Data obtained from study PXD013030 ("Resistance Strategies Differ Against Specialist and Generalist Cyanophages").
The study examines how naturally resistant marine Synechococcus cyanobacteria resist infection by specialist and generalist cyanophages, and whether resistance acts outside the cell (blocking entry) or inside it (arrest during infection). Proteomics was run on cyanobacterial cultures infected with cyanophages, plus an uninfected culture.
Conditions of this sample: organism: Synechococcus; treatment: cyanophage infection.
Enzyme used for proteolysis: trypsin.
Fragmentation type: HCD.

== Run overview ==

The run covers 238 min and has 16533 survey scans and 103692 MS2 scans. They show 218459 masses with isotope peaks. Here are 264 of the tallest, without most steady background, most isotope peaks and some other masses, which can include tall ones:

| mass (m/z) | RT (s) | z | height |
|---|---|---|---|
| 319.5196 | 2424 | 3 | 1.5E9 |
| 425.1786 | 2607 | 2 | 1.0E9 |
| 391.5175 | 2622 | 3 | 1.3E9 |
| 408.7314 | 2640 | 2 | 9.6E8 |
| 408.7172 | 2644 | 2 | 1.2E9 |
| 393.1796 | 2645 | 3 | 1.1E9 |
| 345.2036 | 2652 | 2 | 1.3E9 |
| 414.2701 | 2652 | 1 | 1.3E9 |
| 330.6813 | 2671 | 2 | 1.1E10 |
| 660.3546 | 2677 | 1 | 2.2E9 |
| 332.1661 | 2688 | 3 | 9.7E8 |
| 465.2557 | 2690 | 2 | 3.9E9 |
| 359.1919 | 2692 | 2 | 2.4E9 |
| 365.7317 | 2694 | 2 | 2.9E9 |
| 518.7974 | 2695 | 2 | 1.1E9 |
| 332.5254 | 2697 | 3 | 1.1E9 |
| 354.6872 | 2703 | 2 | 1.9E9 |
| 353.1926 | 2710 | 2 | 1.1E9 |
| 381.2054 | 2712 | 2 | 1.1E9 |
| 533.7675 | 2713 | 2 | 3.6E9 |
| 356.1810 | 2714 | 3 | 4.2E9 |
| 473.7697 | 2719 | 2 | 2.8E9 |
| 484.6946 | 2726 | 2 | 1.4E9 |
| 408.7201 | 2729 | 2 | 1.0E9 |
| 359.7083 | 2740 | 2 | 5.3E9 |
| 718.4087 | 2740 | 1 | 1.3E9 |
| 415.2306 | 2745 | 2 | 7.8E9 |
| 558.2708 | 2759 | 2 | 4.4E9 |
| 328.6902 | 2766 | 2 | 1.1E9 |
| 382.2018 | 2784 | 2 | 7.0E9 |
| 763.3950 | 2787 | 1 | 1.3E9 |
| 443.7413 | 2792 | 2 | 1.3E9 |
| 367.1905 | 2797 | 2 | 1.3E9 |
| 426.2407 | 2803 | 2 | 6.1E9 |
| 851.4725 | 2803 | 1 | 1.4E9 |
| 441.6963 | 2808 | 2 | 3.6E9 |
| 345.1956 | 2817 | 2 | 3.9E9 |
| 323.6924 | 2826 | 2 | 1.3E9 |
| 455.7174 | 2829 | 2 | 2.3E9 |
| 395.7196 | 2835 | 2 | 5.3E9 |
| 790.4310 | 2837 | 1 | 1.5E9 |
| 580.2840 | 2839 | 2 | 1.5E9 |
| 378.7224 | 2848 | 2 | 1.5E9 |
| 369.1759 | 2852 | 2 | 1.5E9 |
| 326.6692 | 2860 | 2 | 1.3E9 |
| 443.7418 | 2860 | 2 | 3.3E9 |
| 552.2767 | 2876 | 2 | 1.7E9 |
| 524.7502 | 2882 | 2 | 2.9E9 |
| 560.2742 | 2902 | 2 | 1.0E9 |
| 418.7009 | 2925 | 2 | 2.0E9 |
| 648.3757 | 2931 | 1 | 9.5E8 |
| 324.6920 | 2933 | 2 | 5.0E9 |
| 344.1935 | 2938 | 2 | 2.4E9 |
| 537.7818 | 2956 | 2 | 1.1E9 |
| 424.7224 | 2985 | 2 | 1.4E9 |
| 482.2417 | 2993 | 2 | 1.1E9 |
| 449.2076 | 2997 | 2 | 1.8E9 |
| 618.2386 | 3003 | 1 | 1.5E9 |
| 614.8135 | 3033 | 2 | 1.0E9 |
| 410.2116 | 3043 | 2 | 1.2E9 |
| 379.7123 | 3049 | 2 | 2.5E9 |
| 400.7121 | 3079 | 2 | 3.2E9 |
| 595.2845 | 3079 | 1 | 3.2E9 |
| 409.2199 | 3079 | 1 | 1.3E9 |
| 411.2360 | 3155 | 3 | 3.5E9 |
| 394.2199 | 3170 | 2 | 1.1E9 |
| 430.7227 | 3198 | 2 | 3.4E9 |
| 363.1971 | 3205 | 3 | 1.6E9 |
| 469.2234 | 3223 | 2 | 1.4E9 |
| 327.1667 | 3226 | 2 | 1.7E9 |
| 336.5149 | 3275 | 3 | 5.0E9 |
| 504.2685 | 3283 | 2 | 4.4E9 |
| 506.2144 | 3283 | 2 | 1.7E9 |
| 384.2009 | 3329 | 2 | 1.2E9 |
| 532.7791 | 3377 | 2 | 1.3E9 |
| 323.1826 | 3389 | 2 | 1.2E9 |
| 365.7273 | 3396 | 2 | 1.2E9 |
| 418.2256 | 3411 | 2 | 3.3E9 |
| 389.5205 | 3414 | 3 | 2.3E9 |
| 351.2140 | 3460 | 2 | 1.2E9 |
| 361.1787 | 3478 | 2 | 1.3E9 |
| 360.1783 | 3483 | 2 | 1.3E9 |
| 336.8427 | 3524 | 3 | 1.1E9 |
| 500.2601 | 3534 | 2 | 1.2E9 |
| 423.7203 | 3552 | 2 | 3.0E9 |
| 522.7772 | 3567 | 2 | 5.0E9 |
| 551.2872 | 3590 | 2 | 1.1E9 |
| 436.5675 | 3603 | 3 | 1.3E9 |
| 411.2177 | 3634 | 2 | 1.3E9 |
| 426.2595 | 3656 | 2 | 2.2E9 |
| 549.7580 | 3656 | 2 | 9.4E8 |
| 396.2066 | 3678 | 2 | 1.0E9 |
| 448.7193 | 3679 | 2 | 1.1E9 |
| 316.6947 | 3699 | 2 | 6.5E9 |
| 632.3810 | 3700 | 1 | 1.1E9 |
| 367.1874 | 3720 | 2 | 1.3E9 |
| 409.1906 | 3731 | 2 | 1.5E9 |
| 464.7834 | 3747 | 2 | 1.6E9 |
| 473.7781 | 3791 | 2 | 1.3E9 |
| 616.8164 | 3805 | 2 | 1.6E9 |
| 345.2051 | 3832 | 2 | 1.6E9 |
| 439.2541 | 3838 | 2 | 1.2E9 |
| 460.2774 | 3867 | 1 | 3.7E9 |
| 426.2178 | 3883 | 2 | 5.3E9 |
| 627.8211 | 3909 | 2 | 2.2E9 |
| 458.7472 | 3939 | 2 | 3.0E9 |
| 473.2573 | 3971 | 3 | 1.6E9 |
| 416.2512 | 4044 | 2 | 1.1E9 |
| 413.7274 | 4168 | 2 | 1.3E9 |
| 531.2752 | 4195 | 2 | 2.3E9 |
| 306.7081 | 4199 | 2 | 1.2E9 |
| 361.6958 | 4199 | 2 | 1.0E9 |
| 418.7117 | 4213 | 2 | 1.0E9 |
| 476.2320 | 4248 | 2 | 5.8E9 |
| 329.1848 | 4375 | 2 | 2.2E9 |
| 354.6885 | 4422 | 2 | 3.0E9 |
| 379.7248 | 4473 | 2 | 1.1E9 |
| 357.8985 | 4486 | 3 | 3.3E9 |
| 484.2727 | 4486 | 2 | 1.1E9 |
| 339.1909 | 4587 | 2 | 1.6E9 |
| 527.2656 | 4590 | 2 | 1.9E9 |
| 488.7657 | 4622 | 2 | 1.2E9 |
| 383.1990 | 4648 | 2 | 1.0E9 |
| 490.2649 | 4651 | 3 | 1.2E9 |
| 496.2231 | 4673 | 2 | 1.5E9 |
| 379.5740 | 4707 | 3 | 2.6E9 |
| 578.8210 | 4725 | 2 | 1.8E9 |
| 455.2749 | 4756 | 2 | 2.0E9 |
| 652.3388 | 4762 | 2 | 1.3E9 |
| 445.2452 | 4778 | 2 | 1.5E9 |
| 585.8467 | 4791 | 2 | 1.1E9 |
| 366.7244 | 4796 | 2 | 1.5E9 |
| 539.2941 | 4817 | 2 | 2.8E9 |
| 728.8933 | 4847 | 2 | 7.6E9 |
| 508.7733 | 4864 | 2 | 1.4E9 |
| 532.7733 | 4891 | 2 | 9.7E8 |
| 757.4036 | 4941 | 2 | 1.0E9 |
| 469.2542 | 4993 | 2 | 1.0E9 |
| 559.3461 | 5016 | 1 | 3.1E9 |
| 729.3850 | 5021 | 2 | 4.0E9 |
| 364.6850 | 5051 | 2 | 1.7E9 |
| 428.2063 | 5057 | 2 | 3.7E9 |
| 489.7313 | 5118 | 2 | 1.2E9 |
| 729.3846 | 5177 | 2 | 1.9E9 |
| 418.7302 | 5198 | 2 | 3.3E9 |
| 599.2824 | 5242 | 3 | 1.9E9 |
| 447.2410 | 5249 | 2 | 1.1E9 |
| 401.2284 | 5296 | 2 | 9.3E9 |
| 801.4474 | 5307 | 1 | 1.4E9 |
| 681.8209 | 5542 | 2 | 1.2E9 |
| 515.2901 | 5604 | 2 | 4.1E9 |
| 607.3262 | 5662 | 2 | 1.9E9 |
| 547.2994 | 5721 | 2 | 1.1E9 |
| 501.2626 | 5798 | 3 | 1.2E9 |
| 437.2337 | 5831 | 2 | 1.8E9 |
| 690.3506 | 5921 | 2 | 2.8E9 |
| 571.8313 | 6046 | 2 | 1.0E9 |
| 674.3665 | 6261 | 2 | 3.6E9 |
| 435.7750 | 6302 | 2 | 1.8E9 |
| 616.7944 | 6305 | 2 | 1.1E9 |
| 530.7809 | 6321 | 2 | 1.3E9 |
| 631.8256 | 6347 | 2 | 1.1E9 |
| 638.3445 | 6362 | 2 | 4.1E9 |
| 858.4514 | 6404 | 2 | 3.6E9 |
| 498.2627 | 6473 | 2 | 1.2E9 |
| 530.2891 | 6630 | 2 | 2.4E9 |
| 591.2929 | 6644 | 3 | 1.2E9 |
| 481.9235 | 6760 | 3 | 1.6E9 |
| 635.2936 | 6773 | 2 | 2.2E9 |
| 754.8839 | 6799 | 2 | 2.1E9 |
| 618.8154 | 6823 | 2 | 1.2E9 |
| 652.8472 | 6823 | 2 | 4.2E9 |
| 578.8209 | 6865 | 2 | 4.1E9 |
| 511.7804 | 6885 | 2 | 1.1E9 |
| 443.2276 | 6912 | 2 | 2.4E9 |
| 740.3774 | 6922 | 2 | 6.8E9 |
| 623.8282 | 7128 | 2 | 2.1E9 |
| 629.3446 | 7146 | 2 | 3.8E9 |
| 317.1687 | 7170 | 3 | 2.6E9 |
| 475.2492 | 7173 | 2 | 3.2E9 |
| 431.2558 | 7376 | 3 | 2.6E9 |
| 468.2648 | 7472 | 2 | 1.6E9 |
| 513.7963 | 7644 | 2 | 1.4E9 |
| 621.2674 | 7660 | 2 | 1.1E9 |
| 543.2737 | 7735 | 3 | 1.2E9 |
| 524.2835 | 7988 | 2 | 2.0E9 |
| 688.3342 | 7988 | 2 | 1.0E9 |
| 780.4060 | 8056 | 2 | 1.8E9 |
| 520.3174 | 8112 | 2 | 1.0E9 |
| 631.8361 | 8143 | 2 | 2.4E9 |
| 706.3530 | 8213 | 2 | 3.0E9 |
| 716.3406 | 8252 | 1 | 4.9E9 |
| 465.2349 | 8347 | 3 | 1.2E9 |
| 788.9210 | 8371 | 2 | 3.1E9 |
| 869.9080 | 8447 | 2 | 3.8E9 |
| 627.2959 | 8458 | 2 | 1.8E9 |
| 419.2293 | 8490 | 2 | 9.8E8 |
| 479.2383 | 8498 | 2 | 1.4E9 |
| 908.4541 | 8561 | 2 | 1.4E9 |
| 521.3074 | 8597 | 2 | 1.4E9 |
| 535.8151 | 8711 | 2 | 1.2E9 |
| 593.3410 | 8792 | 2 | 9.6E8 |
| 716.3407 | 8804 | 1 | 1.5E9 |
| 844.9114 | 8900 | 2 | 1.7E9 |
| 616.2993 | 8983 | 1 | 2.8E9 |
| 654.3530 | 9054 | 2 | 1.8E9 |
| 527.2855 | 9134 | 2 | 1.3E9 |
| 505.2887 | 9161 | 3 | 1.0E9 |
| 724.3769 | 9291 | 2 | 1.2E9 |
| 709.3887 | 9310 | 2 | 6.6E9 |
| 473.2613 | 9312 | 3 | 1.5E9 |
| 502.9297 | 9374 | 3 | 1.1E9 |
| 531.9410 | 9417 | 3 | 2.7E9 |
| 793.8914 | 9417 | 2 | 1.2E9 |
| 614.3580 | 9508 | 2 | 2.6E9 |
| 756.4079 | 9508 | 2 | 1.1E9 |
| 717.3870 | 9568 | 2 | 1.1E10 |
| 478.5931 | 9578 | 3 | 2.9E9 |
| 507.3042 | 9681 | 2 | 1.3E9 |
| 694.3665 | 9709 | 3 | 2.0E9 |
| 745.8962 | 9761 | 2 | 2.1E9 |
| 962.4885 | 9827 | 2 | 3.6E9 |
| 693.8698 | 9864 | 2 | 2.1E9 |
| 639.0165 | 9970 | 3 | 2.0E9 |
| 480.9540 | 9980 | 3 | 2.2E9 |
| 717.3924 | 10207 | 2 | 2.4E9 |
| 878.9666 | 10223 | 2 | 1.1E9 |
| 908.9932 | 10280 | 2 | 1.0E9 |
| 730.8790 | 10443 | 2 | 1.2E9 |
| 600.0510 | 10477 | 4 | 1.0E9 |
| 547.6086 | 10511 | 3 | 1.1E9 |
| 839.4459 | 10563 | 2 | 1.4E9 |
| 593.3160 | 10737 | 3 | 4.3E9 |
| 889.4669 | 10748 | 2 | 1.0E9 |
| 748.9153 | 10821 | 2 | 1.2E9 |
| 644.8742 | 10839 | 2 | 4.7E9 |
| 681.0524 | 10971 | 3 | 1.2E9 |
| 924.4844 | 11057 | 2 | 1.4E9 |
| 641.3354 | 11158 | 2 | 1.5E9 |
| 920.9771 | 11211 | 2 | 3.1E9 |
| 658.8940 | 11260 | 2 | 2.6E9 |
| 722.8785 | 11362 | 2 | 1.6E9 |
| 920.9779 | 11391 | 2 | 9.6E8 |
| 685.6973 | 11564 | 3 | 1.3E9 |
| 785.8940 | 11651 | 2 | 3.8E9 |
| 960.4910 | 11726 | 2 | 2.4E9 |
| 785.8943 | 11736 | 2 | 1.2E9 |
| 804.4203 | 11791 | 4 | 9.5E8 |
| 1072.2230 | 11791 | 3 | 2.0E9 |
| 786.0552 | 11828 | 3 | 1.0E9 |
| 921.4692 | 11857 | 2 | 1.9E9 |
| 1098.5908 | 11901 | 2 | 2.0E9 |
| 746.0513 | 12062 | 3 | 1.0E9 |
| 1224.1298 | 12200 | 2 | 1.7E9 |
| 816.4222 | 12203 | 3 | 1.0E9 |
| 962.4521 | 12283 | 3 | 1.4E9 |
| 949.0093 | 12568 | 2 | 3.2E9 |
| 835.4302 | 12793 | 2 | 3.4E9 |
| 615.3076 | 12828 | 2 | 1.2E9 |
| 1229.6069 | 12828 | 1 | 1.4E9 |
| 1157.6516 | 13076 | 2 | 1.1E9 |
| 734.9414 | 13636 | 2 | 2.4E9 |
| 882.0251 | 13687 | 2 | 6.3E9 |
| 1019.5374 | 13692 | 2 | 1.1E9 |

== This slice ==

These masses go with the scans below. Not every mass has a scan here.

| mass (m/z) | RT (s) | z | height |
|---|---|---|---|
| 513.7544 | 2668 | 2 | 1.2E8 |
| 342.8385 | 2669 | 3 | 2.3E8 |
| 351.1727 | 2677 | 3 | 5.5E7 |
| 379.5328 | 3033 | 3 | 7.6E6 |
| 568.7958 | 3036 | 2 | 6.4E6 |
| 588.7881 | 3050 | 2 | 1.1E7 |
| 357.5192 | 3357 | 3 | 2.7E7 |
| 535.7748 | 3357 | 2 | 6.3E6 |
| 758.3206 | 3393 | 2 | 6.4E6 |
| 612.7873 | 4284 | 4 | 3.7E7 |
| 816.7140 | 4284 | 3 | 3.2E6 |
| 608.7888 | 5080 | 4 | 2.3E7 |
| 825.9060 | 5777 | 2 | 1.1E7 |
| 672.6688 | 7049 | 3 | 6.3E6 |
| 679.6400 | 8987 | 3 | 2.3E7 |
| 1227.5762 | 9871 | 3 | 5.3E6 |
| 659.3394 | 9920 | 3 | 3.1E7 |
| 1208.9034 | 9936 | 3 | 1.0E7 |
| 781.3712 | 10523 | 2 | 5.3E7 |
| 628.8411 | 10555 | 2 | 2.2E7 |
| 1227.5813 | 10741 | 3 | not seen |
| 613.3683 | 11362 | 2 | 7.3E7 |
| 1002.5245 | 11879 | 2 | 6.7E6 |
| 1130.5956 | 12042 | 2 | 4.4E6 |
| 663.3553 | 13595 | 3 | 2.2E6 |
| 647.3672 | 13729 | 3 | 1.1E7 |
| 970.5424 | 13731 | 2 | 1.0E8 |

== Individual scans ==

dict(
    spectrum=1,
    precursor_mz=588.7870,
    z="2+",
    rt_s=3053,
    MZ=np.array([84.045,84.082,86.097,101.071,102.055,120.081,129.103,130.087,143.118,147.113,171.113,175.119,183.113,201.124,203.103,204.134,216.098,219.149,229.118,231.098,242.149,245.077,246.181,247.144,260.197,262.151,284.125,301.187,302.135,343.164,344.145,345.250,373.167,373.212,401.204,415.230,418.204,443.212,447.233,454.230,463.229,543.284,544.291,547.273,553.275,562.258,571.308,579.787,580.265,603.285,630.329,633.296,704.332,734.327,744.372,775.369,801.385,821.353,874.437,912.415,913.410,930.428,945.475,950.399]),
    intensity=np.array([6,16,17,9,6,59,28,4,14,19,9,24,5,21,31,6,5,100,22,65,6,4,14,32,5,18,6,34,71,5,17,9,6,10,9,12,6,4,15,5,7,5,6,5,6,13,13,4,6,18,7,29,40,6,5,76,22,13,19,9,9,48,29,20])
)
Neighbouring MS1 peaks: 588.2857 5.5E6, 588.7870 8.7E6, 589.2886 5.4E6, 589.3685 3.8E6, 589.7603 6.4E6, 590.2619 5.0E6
Shortlist:
  FVEGNSQNPGK [99%]
Peak annotations:
mz,ion
147.11,y1
204.13,y2
301.19,y3
415.23,y4
543.28,y5
801.39,y8
930.43,y9
247.14,b2
129.10,y1-H2O
130.09,y1-NH3
912.42,y9-H2O
913.41,y9-NH3
219.15,a2
84.05,immonium E-H2O
84.08,immonium K-NH3
101.07,immonium Q
102.06,immonium E
120.08,immonium F
Probable co-eluting peptide: VEESMGQGGER (2+), giving y1 175.12, b2 229.12, y4 418.20, y6 603.29, y7 734.33, y8 821.35, y9 950.40

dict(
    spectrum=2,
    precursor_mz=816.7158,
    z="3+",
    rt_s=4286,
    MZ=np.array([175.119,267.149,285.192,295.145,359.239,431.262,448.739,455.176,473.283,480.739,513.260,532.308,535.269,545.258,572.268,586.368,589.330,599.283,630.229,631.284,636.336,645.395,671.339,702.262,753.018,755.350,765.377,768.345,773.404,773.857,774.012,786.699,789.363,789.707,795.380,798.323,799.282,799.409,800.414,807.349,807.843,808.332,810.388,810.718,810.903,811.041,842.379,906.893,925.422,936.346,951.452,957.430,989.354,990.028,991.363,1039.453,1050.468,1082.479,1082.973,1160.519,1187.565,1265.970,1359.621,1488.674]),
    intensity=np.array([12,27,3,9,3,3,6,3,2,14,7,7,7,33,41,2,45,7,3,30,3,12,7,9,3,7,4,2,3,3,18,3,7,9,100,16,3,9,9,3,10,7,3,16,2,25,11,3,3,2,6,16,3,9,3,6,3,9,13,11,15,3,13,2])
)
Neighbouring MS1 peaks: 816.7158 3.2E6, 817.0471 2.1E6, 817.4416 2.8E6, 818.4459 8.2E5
Shortlist:
  KGVSYTEHAVDGDEPGRDAM(ox)AAR [90%]
Peak annotations:
mz,ion
175.12,y1
535.27,y5
480.74,y9 2+
545.26,y10 2+
631.28,y12 2+
773.86,y15 2+
842.38,y16 2+
906.89,y17 2+
1082.48,y20 2+
1160.52,y22 2+
774.01,y22 3+
285.19,b3
636.34,b6
765.38,b7
1187.57,b11
1359.62,b13
1488.67,b14
957.43,b18 2+
789.36,y7-NH3
448.74,y9-CH4SO 2+
513.26,y10-CH4SO 2+
599.28,y12-CH4SO 2+
1050.47,y20-CH4SO 2+
795.38,precursor-CH4SO 3+
810.72,precursor-H2O 3+
811.04,precursor-NH3 3+
1082.97,y20 2+ isotope

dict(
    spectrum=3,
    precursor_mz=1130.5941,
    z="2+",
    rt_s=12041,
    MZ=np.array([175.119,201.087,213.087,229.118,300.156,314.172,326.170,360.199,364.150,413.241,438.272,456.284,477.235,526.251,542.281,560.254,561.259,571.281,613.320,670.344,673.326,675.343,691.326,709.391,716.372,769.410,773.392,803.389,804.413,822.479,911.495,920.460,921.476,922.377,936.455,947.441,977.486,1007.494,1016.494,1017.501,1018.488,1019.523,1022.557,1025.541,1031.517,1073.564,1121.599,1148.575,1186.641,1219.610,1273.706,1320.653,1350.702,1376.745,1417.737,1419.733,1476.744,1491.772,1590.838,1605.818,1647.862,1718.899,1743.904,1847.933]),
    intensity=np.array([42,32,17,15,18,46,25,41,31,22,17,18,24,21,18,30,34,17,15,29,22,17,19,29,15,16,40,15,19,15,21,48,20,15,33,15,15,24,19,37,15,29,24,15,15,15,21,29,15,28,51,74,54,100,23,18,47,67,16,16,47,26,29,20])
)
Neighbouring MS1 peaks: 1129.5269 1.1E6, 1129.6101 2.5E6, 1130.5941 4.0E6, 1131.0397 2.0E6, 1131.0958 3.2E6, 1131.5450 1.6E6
Shortlist:
  EALVEAGVDPSAVAEIGAASYLK [95%]
Peak annotations:
mz,ion
709.39,y7
822.48,y8
1022.56,y10
1376.75,y14
1491.77,y15
1590.84,y16
1647.86,y17
1718.90,y18
1847.93,y19
201.09,b2
314.17,b3
413.24,b4
542.28,b5
613.32,b6
670.34,b7
769.41,b8
300.16,internal VEA

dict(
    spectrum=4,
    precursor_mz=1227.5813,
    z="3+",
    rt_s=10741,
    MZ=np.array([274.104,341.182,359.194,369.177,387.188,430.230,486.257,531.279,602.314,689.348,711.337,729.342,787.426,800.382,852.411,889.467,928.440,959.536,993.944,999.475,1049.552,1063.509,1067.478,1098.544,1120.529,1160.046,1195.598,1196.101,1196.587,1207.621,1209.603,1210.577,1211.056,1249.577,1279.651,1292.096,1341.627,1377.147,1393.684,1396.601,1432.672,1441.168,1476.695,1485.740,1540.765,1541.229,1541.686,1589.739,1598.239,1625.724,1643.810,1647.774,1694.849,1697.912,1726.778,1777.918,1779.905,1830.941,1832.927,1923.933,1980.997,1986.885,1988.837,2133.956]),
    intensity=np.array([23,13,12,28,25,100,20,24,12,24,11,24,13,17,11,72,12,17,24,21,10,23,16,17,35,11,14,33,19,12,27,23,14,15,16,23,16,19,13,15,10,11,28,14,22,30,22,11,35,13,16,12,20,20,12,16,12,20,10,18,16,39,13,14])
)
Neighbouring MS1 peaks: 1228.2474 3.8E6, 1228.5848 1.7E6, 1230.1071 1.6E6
Shortlist:
  ADSLVNGAAQAVYTK(cm)FPYTTQM(ox)EGPNYSATPEGK [70%]
Peak annotations:
mz,ion
430.23,y4
531.28,y5
602.31,y6
689.35,y7
852.41,y8
1063.51,y10
1120.53,y11
1249.58,y12
1396.60,y13
1625.72,y15
1726.78,y16
1986.89,y18
993.94,y18 2+
2133.96,y19
1067.48,y19 2+
1211.06,y21 2+
1541.23,y28 2+
1598.24,y29 2+
1647.77,y30 2+
274.10,b3
387.19,b4
486.26,b5
1694.85,b16
1432.67,y25-H2O 2+
1589.74,y29-NH3 2+
369.18,b4-H2O
711.34,b8-NH3
359.19,a4

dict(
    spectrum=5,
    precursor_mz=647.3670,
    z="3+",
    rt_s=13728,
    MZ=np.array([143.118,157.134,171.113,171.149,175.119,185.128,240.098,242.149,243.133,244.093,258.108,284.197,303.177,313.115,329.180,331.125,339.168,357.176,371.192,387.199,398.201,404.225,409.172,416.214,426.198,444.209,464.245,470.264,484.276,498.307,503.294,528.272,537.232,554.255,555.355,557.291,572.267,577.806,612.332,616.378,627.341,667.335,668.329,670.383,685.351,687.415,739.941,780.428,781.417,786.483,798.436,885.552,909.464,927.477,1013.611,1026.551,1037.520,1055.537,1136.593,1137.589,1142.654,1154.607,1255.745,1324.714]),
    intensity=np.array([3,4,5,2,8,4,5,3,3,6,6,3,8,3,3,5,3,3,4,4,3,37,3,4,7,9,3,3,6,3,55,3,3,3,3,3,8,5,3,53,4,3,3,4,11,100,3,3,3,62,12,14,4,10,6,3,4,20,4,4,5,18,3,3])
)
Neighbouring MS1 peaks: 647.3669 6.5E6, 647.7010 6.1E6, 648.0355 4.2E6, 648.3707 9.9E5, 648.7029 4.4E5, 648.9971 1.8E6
Shortlist:
  GADSLQLLEQVVALVTQR [99%]
Peak annotations:
mz,ion
175.12,y1
303.18,y2
404.23,y3
503.29,y4
616.38,y5
687.42,y6
786.48,y7
885.55,y8
1013.61,y9
1142.65,y10
1255.75,y11
244.09,b3
331.13,b4
444.21,b5
572.27,b6
685.35,b7
798.44,b8
927.48,b9
1055.54,b10
1154.61,b11
1324.71,b13
387.20,y3-NH3
670.38,y6-NH3
498.31,y9-H2O 2+
739.94,y13-H2O 2+
313.12,b4-H2O
426.20,b5-H2O
554.26,b6-H2O
667.34,b7-H2O
668.33,b7-NH3
780.43,b8-H2O
781.42,b8-NH3
909.46,b9-H2O
1037.52,b10-H2O
1136.59,b11-H2O
1137.59,b11-NH3
416.21,a5
143.12,internal VA-CO
157.13,internal AL-CO
171.11,internal VA
185.13,internal AL
240.10,internal EQ-H2O
242.15,internal LQ
243.13,internal LE
258.11,internal EQ
284.20,internal VAL
329.18,internal SLQ
339.17,internal EQV-H2O
357.18,internal EQV
371.19,internal LEQ
470.26,internal LEQV
484.28,internal QLLE

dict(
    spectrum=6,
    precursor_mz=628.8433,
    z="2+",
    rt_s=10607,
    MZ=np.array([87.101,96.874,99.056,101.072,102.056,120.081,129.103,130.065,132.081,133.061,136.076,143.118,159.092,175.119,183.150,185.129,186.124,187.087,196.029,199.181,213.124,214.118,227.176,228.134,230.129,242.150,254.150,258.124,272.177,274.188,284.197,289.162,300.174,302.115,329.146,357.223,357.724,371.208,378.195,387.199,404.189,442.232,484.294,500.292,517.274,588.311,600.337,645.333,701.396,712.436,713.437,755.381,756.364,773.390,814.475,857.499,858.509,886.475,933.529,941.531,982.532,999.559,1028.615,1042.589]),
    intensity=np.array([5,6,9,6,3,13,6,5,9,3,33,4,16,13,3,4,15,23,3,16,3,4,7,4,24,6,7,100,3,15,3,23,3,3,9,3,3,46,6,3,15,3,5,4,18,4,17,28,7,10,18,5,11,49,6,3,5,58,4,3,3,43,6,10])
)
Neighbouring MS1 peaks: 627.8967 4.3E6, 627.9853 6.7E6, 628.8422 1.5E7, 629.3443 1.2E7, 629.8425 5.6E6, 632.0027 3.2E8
Shortlist:
  AWLLQQIDGGR [99%]
Peak annotations:
mz,ion
175.12,y1
289.16,y3
404.19,y4
517.27,y5
645.33,y6
773.39,y7
387.20,y7 2+
886.48,y8
999.56,y9
258.12,b2
371.21,b3
484.29,b4
755.38,y7-H2O
756.36,y7-NH3
378.20,y7-H2O 2+
982.53,y9-NH3
230.13,a2
199.18,internal LL-CO
227.18,internal LL
242.15,internal LQ
101.07,immonium Q
159.09,immonium W

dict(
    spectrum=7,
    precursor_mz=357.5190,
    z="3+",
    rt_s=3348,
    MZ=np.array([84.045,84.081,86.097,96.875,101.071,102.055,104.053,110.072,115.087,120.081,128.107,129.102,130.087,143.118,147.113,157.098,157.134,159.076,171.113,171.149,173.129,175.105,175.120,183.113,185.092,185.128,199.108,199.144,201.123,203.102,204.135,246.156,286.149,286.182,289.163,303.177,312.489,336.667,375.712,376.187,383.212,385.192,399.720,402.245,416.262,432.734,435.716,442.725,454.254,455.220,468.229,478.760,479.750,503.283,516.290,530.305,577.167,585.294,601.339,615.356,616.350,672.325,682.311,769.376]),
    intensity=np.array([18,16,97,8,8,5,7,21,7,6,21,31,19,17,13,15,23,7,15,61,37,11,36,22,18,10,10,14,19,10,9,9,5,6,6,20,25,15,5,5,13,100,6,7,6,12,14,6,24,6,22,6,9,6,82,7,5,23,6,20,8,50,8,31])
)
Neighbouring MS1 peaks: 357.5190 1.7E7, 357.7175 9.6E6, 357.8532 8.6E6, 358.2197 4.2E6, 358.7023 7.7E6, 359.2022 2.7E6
Shortlist:
  VTTPSMAHAR [99%]
Peak annotations:
mz,ion
175.12,y1
246.16,y2
383.21,y3
454.25,y4
585.29,y5
672.33,y6
336.67,y6 2+
769.38,y7
385.19,y7 2+
435.72,y8 2+
201.12,b2
376.19,y7-H2O 2+
183.11,b2-H2O
173.13,a2
104.05,immonium M
110.07,immonium H

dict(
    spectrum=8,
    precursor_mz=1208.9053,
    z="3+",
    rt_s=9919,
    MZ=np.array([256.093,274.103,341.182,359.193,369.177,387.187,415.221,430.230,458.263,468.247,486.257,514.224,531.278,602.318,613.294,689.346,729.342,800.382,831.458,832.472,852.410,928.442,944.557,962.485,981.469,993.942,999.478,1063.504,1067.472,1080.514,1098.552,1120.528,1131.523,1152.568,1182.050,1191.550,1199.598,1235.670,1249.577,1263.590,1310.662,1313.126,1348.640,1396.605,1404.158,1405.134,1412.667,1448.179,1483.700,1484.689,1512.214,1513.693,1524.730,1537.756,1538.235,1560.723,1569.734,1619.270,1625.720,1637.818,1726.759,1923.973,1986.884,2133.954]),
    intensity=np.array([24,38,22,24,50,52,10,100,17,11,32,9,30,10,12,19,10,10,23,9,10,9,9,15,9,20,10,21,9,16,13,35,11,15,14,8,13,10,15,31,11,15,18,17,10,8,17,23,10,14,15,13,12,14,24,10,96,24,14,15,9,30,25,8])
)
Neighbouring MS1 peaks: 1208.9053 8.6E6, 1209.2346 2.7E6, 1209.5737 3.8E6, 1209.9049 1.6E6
Shortlist:
  ADSLVN(deam)GAAQAVYTKFPYTTQM(ox)EGPNYSATPEGK isolated at M+1 [90%]
Peak annotations:
mz,ion
430.23,y4
531.28,y5
602.32,y6
689.35,y7
852.41,y8
1063.50,y10
1120.53,y11
1249.58,y12
1396.61,y13
1625.72,y15
1726.76,y16
1986.88,y18
993.94,y18 2+
2133.95,y19
1067.47,y19 2+
1131.52,y20 2+
1182.05,y21 2+
1263.59,y22 2+
1313.13,y23 2+
1348.64,y24 2+
1412.67,y25 2+
1448.18,y26 2+
1483.70,y27 2+
1512.21,y28 2+
1569.73,y29 2+
1619.27,y30 2+
274.10,b3
387.19,b4
486.26,b5
729.34,b8
800.38,b9
928.44,b10
999.48,b11
1098.55,b12
1637.82,b16
1404.16,y25-NH3 2+
1560.72,y29-H2O 2+
256.09,b3-H2O
369.18,b4-H2O
468.25,b5-H2O
981.47,b11-H2O
359.19,a4
458.26,a5
415.22,internal DSLV

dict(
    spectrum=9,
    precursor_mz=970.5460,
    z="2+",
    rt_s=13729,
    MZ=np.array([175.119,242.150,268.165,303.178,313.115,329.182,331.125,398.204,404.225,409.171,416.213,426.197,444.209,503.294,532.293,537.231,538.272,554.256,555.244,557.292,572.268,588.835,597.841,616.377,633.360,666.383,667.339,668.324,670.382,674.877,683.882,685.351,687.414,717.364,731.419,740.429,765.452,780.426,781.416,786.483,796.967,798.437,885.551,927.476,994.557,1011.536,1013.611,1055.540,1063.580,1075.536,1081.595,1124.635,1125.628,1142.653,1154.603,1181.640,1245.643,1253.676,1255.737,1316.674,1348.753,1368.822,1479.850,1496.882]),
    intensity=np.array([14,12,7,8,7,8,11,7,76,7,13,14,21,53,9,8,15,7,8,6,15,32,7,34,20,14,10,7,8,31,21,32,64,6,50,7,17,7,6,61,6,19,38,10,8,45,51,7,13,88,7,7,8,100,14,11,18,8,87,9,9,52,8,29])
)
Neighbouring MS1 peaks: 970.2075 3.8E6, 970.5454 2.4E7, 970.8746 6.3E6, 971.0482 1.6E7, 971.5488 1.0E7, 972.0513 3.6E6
The same neutral mass as scan 5, in a different charge state and at about the same time. The peaks in common include that scan's y4, y5, y6, y7, y8, y9, y10 and y11.
Shortlist:
  GADSLQLLEQVVALVTQR [99%]
Peak annotations:
mz,ion
175.12,y1
303.18,y2
404.23,y3
503.29,y4
616.38,y5
687.41,y6
786.48,y7
885.55,y8
1013.61,y9
1142.65,y10
1255.74,y11
1368.82,y12
1496.88,y13
331.13,b4
444.21,b5
572.27,b6
685.35,b7
798.44,b8
927.48,b9
1055.54,b10
1154.60,b11
1253.68,b12
670.38,y6-NH3
1124.64,y10-H2O
1125.63,y10-NH3
1479.85,y13-NH3
740.43,y13-NH3 2+
796.97,y14-NH3 2+
313.12,b4-H2O
426.20,b5-H2O
554.26,b6-H2O
555.24,b6-NH3
667.34,b7-H2O
668.32,b7-NH3
780.43,b8-H2O
781.42,b8-NH3
416.21,a5
242.15,internal LQ
329.18,internal SLQ
Probable co-eluting peptide: VPADVLAVTGASIATLLAGIPFNGPM(ox)AAVR (3+), giving b3 268.17, b7 666.38, b8 765.45, b11 994.56, y10 1075.54, b12 1081.60, y12 1245.64, y13 1316.67

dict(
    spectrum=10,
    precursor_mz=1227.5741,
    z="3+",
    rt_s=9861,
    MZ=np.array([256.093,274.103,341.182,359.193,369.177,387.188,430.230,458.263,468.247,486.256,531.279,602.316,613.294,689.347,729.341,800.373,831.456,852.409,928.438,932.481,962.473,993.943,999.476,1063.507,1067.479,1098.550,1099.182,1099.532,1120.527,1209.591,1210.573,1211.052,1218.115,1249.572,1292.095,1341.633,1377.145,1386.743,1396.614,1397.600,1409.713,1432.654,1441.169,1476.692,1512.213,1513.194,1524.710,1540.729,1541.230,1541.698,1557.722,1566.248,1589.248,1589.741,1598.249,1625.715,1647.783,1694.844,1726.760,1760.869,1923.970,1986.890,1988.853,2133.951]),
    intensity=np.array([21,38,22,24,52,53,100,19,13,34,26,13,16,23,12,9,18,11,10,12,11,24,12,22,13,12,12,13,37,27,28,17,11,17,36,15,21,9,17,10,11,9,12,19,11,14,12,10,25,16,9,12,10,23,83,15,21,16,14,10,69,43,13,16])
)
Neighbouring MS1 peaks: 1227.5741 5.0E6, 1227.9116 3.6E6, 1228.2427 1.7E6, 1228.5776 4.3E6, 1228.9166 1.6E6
Shortlist:
  ADSLVNGAAQAVYTK(cm)FPYTTQM(ox)EGPNYSATPEGK [70%]
Peak annotations:
mz,ion
430.23,y4
531.28,y5
602.32,y6
689.35,y7
852.41,y8
1063.51,y10
1120.53,y11
1249.57,y12
1396.61,y13
1625.72,y15
1726.76,y16
1986.89,y18
993.94,y18 2+
2133.95,y19
1067.48,y19 2+
1211.05,y21 2+
1598.25,y29 2+
1647.78,y30 2+
274.10,b3
387.19,b4
486.26,b5
1694.84,b16
1432.65,y25-H2O 2+
256.09,b3-H2O
369.18,b4-H2O
468.25,b5-H2O
359.19,a4
458.26,a5

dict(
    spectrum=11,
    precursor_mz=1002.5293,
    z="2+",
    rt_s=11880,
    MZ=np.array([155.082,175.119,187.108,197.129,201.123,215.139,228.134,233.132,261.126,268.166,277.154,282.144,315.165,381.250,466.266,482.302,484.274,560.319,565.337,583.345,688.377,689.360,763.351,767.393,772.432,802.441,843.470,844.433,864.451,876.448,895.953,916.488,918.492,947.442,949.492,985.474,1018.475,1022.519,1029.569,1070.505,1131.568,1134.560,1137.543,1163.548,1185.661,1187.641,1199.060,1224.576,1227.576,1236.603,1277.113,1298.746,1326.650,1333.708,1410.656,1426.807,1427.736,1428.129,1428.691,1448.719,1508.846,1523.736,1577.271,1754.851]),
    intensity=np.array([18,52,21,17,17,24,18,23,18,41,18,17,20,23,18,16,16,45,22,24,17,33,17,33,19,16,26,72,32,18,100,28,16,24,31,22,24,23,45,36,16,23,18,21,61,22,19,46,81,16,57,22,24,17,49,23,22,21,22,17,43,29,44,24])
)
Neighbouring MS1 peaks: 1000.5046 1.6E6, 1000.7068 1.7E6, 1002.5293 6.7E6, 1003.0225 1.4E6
Shortlist:
  LETVIDTQFIPW(ox)LEQR [30%]
Peak annotations:
mz,ion
175.12,y1
844.43,y6
1333.71,y10
1448.72,y11
215.14,a2

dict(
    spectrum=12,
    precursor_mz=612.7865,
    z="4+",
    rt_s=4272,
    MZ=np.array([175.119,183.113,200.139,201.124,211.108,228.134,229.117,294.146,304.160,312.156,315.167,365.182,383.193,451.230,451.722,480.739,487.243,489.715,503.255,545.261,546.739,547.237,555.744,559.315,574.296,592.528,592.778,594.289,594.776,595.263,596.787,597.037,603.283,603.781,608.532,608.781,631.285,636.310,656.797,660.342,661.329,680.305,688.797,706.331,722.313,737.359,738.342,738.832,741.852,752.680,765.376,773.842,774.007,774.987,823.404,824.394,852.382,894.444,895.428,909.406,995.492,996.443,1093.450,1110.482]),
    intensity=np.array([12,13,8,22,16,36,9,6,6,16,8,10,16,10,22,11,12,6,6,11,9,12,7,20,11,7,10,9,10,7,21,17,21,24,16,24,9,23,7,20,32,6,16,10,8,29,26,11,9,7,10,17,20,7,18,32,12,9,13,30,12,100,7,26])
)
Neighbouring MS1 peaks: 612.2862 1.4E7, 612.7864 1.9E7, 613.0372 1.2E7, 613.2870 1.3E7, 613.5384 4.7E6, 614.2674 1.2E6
The same neutral mass as scan 2, at another charge and at about the same time. Recurring here: that scan's b7, y1, y9 2+, y10 2+, y12 2+, y15 2+ and y22 3+.
Shortlist:
  KGVSYTEHAVDGDEPGRDAM(ox)AAR [90%]
Peak annotations:
mz,ion
175.12,y1
480.74,y9 2+
545.26,y10 2+
631.29,y12 2+
688.80,y13 2+
738.34,y14 2+
773.84,y15 2+
774.01,y22 3+
765.38,b7
383.19,b7 2+
451.72,b8 2+
487.24,b9 2+
594.29,b11 2+
680.31,b13 2+
656.80,y13-CH4SO 2+
706.33,y14-CH4SO 2+
741.85,y15-CH4SO 2+
596.79,precursor-CH4SO 4+
608.53,precursor-NH3 4+
597.04,precursor-CH4SO 4+ isotope
608.78,precursor-NH3 4+ isotope

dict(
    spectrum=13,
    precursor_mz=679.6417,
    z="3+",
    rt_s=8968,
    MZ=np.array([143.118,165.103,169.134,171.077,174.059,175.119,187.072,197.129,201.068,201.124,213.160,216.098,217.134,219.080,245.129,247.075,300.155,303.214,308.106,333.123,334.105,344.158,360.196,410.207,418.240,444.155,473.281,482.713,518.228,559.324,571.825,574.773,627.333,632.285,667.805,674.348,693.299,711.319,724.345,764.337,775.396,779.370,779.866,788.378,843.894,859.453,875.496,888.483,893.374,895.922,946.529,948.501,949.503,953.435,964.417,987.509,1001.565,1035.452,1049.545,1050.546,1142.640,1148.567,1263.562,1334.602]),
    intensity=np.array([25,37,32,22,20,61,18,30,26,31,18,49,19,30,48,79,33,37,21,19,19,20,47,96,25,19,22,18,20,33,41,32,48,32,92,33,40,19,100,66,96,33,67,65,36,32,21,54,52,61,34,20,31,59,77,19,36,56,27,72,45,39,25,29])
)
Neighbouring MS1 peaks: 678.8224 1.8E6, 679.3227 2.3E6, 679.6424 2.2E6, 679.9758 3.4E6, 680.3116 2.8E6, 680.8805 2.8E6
Shortlist:
  MDSQQLADLAAEAC(cam)DDRK [99%]
Peak annotations:
mz,ion
303.21,y2
418.24,y3
693.30,y5
764.34,y6
893.37,y7
964.42,y8
482.71,y8 2+
1035.45,y9
518.23,y9 2+
574.77,y10 2+
1263.56,y11
632.29,y11 2+
1334.60,y12
667.81,y12 2+
724.35,y13 2+
788.38,y14 2+
895.92,y16 2+
953.44,y17 2+
247.08,b2
334.11,b3
779.37,y14-H2O 2+
779.87,y14-NH3 2+
843.89,y15-NH3 2+
444.16,b4-H2O
219.08,a2
187.07,internal AD
216.10,internal SQ
300.16,internal LAD
344.16,internal SQQ

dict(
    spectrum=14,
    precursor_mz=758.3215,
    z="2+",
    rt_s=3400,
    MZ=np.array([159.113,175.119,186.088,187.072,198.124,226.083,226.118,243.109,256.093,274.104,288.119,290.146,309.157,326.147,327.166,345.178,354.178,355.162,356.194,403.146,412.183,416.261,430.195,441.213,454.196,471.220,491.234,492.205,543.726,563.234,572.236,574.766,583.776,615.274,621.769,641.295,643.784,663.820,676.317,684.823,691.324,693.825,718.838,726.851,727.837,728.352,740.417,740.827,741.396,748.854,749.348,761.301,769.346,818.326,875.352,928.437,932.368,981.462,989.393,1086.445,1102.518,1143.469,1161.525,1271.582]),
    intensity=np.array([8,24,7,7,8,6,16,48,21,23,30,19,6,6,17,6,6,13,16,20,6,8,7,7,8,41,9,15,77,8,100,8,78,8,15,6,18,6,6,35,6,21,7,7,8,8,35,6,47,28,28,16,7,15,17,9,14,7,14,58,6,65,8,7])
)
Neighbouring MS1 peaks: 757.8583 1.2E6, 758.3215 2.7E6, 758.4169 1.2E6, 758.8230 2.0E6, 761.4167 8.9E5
Shortlist:
  ADSVGPGGGGPGDSDDR [99%]
Peak annotations:
mz,ion
175.12,y1
290.15,y2
492.21,y4
761.30,y7
818.33,y8
875.35,y9
932.37,y10
989.39,y11
1086.45,y12
543.73,y12 2+
1143.47,y13
572.24,y13 2+
621.77,y14 2+
187.07,b2
274.10,b3
430.20,b5
641.30,b8
563.23,y13-H2O 2+
256.09,b3-H2O
355.16,b4-H2O
412.18,b5-H2O
326.15,internal PGGGG

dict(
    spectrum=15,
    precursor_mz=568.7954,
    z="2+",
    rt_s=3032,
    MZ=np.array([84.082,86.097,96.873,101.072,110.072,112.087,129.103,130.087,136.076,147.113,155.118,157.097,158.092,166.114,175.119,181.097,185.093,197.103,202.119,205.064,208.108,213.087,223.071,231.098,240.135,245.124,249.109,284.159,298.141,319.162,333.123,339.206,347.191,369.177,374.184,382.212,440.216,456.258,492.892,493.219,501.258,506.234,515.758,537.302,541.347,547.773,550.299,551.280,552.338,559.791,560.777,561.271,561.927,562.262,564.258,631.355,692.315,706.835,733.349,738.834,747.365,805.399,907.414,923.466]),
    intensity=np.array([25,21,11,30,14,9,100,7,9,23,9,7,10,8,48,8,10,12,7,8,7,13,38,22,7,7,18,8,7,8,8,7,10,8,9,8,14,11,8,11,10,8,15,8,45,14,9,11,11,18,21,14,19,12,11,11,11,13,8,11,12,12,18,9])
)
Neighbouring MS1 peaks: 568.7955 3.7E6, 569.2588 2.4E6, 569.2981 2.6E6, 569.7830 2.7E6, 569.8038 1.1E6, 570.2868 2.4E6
Shortlist:
  GRYEQQISR [90%]
Peak annotations:
mz,ion
175.12,y1
631.36,y5
923.47,y7
506.23,b4
158.09,y1-NH3
245.12,y2-NH3
197.10,b2-NH3
559.79,precursor-H2O 2+
86.10,immonium L/I
101.07,immonium Q
112.09,immonium R-NH3
136.08,immonium Y

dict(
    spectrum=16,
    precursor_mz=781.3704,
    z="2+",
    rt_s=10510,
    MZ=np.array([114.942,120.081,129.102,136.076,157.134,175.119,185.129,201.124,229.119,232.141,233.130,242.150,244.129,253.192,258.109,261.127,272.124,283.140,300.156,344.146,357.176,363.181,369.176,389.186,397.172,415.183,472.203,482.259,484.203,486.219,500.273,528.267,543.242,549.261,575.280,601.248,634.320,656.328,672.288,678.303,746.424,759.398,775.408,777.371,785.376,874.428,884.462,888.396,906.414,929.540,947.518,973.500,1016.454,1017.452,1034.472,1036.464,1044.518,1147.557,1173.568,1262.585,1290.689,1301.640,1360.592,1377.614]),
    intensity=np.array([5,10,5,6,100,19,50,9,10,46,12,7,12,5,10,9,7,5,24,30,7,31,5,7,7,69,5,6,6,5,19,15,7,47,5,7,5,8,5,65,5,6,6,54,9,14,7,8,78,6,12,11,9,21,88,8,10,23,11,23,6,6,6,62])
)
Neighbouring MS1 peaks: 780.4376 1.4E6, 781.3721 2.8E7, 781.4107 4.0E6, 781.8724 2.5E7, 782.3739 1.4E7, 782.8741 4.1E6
Shortlist:
  AIDDLQEVEWMGR [99%]
Peak annotations:
mz,ion
175.12,y1
232.14,y2
363.18,y3
549.26,y4
678.30,y5
777.37,y6
389.19,y6 2+
906.41,y7
1034.47,y8
1147.56,y9
1262.59,y10
1377.61,y11
185.13,b2
300.16,b3
415.18,b4
528.27,b5
656.33,b6
785.38,b7
888.40,y7-H2O
1016.45,y8-H2O
1017.45,y8-NH3
1360.59,y11-NH3
397.17,b4-H2O
157.13,a2
500.27,a5
201.12,internal ID-CO
229.12,internal ID
242.15,internal LQ
258.11,internal QE
344.15,internal IDD
357.18,internal DLQ
472.20,internal DDLQ
486.22,internal DLQE

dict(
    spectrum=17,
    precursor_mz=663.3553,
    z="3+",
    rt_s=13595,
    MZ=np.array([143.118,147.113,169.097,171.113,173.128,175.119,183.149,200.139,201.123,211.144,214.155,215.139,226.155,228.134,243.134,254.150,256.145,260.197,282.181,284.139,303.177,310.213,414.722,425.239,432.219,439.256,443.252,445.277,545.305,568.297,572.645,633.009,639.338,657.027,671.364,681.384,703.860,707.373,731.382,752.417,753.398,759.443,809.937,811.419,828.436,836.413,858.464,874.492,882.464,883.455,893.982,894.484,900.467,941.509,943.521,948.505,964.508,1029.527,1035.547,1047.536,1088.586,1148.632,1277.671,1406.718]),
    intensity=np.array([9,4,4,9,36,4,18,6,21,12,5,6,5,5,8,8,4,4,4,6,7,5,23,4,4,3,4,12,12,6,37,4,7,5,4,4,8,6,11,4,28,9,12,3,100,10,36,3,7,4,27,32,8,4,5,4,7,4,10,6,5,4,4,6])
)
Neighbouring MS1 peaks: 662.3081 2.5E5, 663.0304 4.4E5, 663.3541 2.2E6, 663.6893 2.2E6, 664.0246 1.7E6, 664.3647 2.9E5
Shortlist:
  LETVIDTQFIPWLEQR [99%]
Peak annotations:
mz,ion
175.12,y1
303.18,y2
432.22,y3
545.31,y4
731.38,y5
828.44,y6
414.72,y6 2+
1088.59,y8
243.13,b2
443.25,b4
671.36,b6
900.47,b8
1047.54,b9
425.24,b4-H2O
882.46,b8-H2O
1029.53,b9-H2O
215.14,a2

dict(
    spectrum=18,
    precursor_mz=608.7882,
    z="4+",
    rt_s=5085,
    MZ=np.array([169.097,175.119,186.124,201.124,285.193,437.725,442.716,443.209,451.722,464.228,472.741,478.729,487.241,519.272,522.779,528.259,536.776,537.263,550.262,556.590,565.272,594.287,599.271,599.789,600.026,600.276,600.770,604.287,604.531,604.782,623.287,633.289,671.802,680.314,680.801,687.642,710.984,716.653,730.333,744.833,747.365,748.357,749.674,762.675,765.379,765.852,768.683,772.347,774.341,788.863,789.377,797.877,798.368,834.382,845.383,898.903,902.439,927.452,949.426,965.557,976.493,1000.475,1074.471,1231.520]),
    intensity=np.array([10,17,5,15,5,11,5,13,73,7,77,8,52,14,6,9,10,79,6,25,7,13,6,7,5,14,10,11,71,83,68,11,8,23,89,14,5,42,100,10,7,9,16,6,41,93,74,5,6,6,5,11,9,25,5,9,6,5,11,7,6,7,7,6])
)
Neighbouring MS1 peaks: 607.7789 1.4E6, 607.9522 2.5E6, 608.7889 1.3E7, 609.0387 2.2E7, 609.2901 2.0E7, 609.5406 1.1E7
Relative to scan 12, this peptide measures about 15.99 Da lighter. Recurring here: scan 12's b7, b8 2+, b9 2+, b11 2+, b13 2+ and y1. Shifted by that mass, divided by the ion's charge: scan 12's y9 2+ to 472.74, y10 2+ to 537.26, y12 2+ to 623.29, y13 2+ to 680.80, y14 2+ to 730.33.
Shortlist:
  KGVSYTEHAVDGDEPGRDAMAAR [99%]
Peak annotations:
mz,ion
175.12,y1
519.27,y5
472.74,y9 2+
537.26,y10 2+
623.29,y12 2+
680.80,y13 2+
730.33,y14 2+
765.85,y15 2+
834.38,y16 2+
556.59,y16 3+
898.90,y17 2+
949.43,y18 2+
633.29,y18 3+
687.64,y19 3+
1074.47,y20 2+
716.65,y20 3+
749.67,y21 3+
768.68,y22 3+
186.12,b2
285.19,b3
765.38,b7
902.44,b8
451.72,b8 2+
487.24,b9 2+
536.78,b10 2+
594.29,b11 2+
680.31,b13 2+
744.83,b14 2+
927.45,y9-NH3
464.23,y9-NH3 2+
169.10,b2-NH3
747.37,b7-H2O
748.36,b7-NH3
442.72,b8-H2O 2+
443.21,b8-NH3 2+
478.73,b9-NH3 2+
528.26,b10-NH3 2+
671.80,b13-NH3 2+
604.29,precursor-H2O 4+
604.53,precursor-NH3 4+
604.78,precursor-NH3 4+ isotope

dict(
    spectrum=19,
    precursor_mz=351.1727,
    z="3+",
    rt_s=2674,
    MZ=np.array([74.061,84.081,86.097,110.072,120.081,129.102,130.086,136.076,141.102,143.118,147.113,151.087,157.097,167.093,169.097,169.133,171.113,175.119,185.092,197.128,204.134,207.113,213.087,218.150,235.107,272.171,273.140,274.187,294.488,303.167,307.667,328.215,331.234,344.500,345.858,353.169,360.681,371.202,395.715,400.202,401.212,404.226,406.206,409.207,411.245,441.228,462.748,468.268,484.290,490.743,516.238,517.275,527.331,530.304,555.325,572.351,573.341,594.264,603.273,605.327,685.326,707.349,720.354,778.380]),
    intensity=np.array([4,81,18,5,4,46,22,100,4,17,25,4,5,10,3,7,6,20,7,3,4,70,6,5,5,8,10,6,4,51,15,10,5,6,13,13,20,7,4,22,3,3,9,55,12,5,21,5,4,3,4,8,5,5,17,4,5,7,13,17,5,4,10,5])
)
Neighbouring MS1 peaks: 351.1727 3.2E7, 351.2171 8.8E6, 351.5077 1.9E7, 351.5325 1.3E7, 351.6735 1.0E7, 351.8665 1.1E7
Shortlist:
  AYPDH(cam)HVR [50%]
  AYPDHH(cam)VR [20%]
These differ only in where the modification sits.
Peak annotations under the best match:
mz,ion
175.12,y1
274.19,y2
411.25,y3
605.33,y4
303.17,y4 2+
720.35,y5
360.68,y5 2+
409.21,y6 2+
273.14,y6 3+
490.74,y7 2+
235.11,b2
400.20,y6-H2O 2+
207.11,a2
185.09,internal PD-CO
213.09,internal PD
110.07,immonium H
136.08,immonium Y

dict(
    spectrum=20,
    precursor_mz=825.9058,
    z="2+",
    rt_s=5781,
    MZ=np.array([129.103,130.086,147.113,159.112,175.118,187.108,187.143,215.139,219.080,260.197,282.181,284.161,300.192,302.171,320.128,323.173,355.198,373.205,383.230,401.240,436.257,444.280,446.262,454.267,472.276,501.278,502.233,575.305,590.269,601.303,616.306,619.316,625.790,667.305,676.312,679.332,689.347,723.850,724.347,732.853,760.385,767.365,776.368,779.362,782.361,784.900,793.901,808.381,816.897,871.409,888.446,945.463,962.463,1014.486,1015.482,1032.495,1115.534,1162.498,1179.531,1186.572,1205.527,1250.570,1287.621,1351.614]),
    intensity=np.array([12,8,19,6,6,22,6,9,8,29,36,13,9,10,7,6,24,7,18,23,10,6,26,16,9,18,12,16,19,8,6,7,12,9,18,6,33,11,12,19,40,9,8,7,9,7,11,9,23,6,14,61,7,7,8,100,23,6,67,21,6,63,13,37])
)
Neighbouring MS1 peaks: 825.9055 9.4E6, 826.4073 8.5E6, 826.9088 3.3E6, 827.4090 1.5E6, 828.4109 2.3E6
Shortlist:
  VSLTAM(ox)SGQANEGELK [99%]
Peak annotations:
mz,ion
147.11,y1
260.20,y2
446.26,y4
575.31,y5
689.35,y6
760.39,y7
888.45,y8
945.46,y9
1032.50,y10
1179.53,y11
590.27,y11 2+
1250.57,y12
625.79,y12 2+
1351.61,y13
676.31,y13 2+
732.85,y14 2+
776.37,y15 2+
187.11,b2
300.19,b3
401.24,b4
472.28,b5
619.32,b6
962.46,b10
129.10,y1-H2O
130.09,y1-NH3
871.41,y8-NH3
1014.49,y10-H2O
1115.53,y11-CH4SO
1162.50,y11-NH3
1186.57,y12-CH4SO
1287.62,y13-CH4SO
667.31,y13-H2O 2+
723.85,y14-H2O 2+
724.35,y14-NH3 2+
767.37,y15-H2O 2+
282.18,b3-H2O
383.23,b4-H2O
454.27,b5-H2O
601.30,b6-H2O
159.11,a2
444.28,a5
793.90,precursor-CH4SO 2+
816.90,precursor-H2O 2+
187.14,internal LT-CO
215.14,internal LT
219.08,internal AM(ox)
284.16,internal SLT-H2O
302.17,internal SLT
320.13,internal TAM(ox)
1015.48,y10-H2O isotope

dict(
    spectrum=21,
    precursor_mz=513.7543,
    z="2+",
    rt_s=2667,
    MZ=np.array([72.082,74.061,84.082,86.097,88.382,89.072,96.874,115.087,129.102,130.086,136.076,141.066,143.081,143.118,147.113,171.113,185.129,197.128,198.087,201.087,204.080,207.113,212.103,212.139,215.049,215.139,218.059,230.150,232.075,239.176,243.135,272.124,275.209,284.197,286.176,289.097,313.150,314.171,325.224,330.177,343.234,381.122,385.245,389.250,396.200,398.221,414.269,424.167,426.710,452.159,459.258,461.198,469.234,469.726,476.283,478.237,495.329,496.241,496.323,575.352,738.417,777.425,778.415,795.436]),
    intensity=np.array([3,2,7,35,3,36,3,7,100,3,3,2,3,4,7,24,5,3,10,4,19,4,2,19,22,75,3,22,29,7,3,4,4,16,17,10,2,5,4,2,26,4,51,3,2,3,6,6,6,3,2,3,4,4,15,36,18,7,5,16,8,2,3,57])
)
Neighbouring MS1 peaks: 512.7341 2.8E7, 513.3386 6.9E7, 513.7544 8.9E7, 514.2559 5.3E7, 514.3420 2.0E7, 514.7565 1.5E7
Shortlist:
  AC(cam)GYVSNKK [99%]
Peak annotations:
mz,ion
147.11,y1
275.21,y2
389.25,y3
476.28,y4
575.35,y5
738.42,y6
795.44,y7
398.22,y7 2+
478.24,y8 2+
232.08,b2
289.10,b3
452.16,b4
129.10,y1-H2O
130.09,y1-NH3
459.26,y4-NH3
777.43,y7-H2O
778.42,y7-NH3
469.23,y8-H2O 2+
469.73,y8-NH3 2+
204.08,a2
424.17,a4
330.18,internal SNK
381.12,internal C(cam)GY
72.08,immonium V
84.08,immonium K-NH3
136.08,immonium Y

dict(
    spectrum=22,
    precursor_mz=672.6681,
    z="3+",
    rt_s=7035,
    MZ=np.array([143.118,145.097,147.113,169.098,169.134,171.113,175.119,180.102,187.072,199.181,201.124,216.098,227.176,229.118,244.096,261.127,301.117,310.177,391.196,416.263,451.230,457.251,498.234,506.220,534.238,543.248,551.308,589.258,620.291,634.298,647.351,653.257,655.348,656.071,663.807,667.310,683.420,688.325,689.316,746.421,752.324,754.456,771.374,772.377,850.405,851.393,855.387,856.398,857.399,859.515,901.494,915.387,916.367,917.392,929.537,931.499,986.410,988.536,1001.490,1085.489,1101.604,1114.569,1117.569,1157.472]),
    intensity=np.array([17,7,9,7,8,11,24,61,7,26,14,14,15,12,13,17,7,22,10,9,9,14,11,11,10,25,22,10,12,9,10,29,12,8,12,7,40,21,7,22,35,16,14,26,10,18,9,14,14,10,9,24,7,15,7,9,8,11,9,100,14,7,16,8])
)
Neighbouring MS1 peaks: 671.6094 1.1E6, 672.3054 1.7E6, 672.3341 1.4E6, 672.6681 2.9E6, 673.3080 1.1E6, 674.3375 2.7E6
Shortlist:
  AVYK(cam)QVLGNAYVM(ox)DSER [60%]
  (cam)-AVYKQVLGNAYVM(ox)DSER [5%]
These differ only in where the modification sits.
Peak annotations under the best match:
mz,ion
175.12,y1
391.20,y3
506.22,y4
653.26,y5
752.32,y6
915.39,y7
171.11,b2
647.35,b5
746.42,b6
1101.60,b10
551.31,b10 2+
589.26,y5-CH4SO
688.33,y6-CH4SO
851.39,y7-CH4SO
143.12,a2

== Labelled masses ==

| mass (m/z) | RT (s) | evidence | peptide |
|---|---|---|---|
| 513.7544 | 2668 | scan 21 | AC(cam)GYVSNKK |
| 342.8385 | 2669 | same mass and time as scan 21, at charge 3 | AC(cam)GYVSNKK |
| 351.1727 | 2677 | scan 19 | AYPDH(cam)HVR (uncertain) |
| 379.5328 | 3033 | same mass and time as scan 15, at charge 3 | GRYEQQISR |
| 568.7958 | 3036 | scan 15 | GRYEQQISR |
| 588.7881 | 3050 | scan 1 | FVEGNSQNPGK |
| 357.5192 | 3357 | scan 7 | VTTPSMAHAR |
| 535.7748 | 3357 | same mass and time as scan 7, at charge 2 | VTTPSMAHAR |
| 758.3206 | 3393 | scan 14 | ADSVGPGGGGPGDSDDR |
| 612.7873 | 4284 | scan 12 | KGVSYTEHAVDGDEPGRDAM(ox)AAR |
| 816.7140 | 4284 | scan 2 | KGVSYTEHAVDGDEPGRDAM(ox)AAR |
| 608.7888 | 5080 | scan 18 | KGVSYTEHAVDGDEPGRDAMAAR |
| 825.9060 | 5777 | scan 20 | VSLTAM(ox)SGQANEGELK |
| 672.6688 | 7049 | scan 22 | AVYK(cam)QVLGNAYVM(ox)DSER (uncertain) |
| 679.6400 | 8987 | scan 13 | MDSQQLADLAAEAC(cam)DDRK |
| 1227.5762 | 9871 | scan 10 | ADSLVNGAAQAVYTK(cm)FPYTTQM(ox)EGPNYSATPEGK (uncertain) |
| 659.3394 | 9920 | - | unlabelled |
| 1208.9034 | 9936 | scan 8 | ADSLVN(deam)GAAQAVYTKFPYTTQM(ox)EGPNYSATPEGK isolated at M+1 |
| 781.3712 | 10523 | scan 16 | AIDDLQEVEWMGR |
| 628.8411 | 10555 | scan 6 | AWLLQQIDGGR |
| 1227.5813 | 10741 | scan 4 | ADSLVNGAAQAVYTK(cm)FPYTTQM(ox)EGPNYSATPEGK (uncertain) |
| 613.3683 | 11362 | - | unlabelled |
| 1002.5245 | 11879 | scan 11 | LETVIDTQFIPW(ox)LEQR (only a guess) |
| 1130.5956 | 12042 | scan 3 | EALVEAGVDPSAVAEIGAASYLK |
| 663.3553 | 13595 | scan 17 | LETVIDTQFIPWLEQR |
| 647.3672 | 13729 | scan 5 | GADSLQLLEQVVALVTQR |
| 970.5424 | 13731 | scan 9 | GADSLQLLEQVVALVTQR |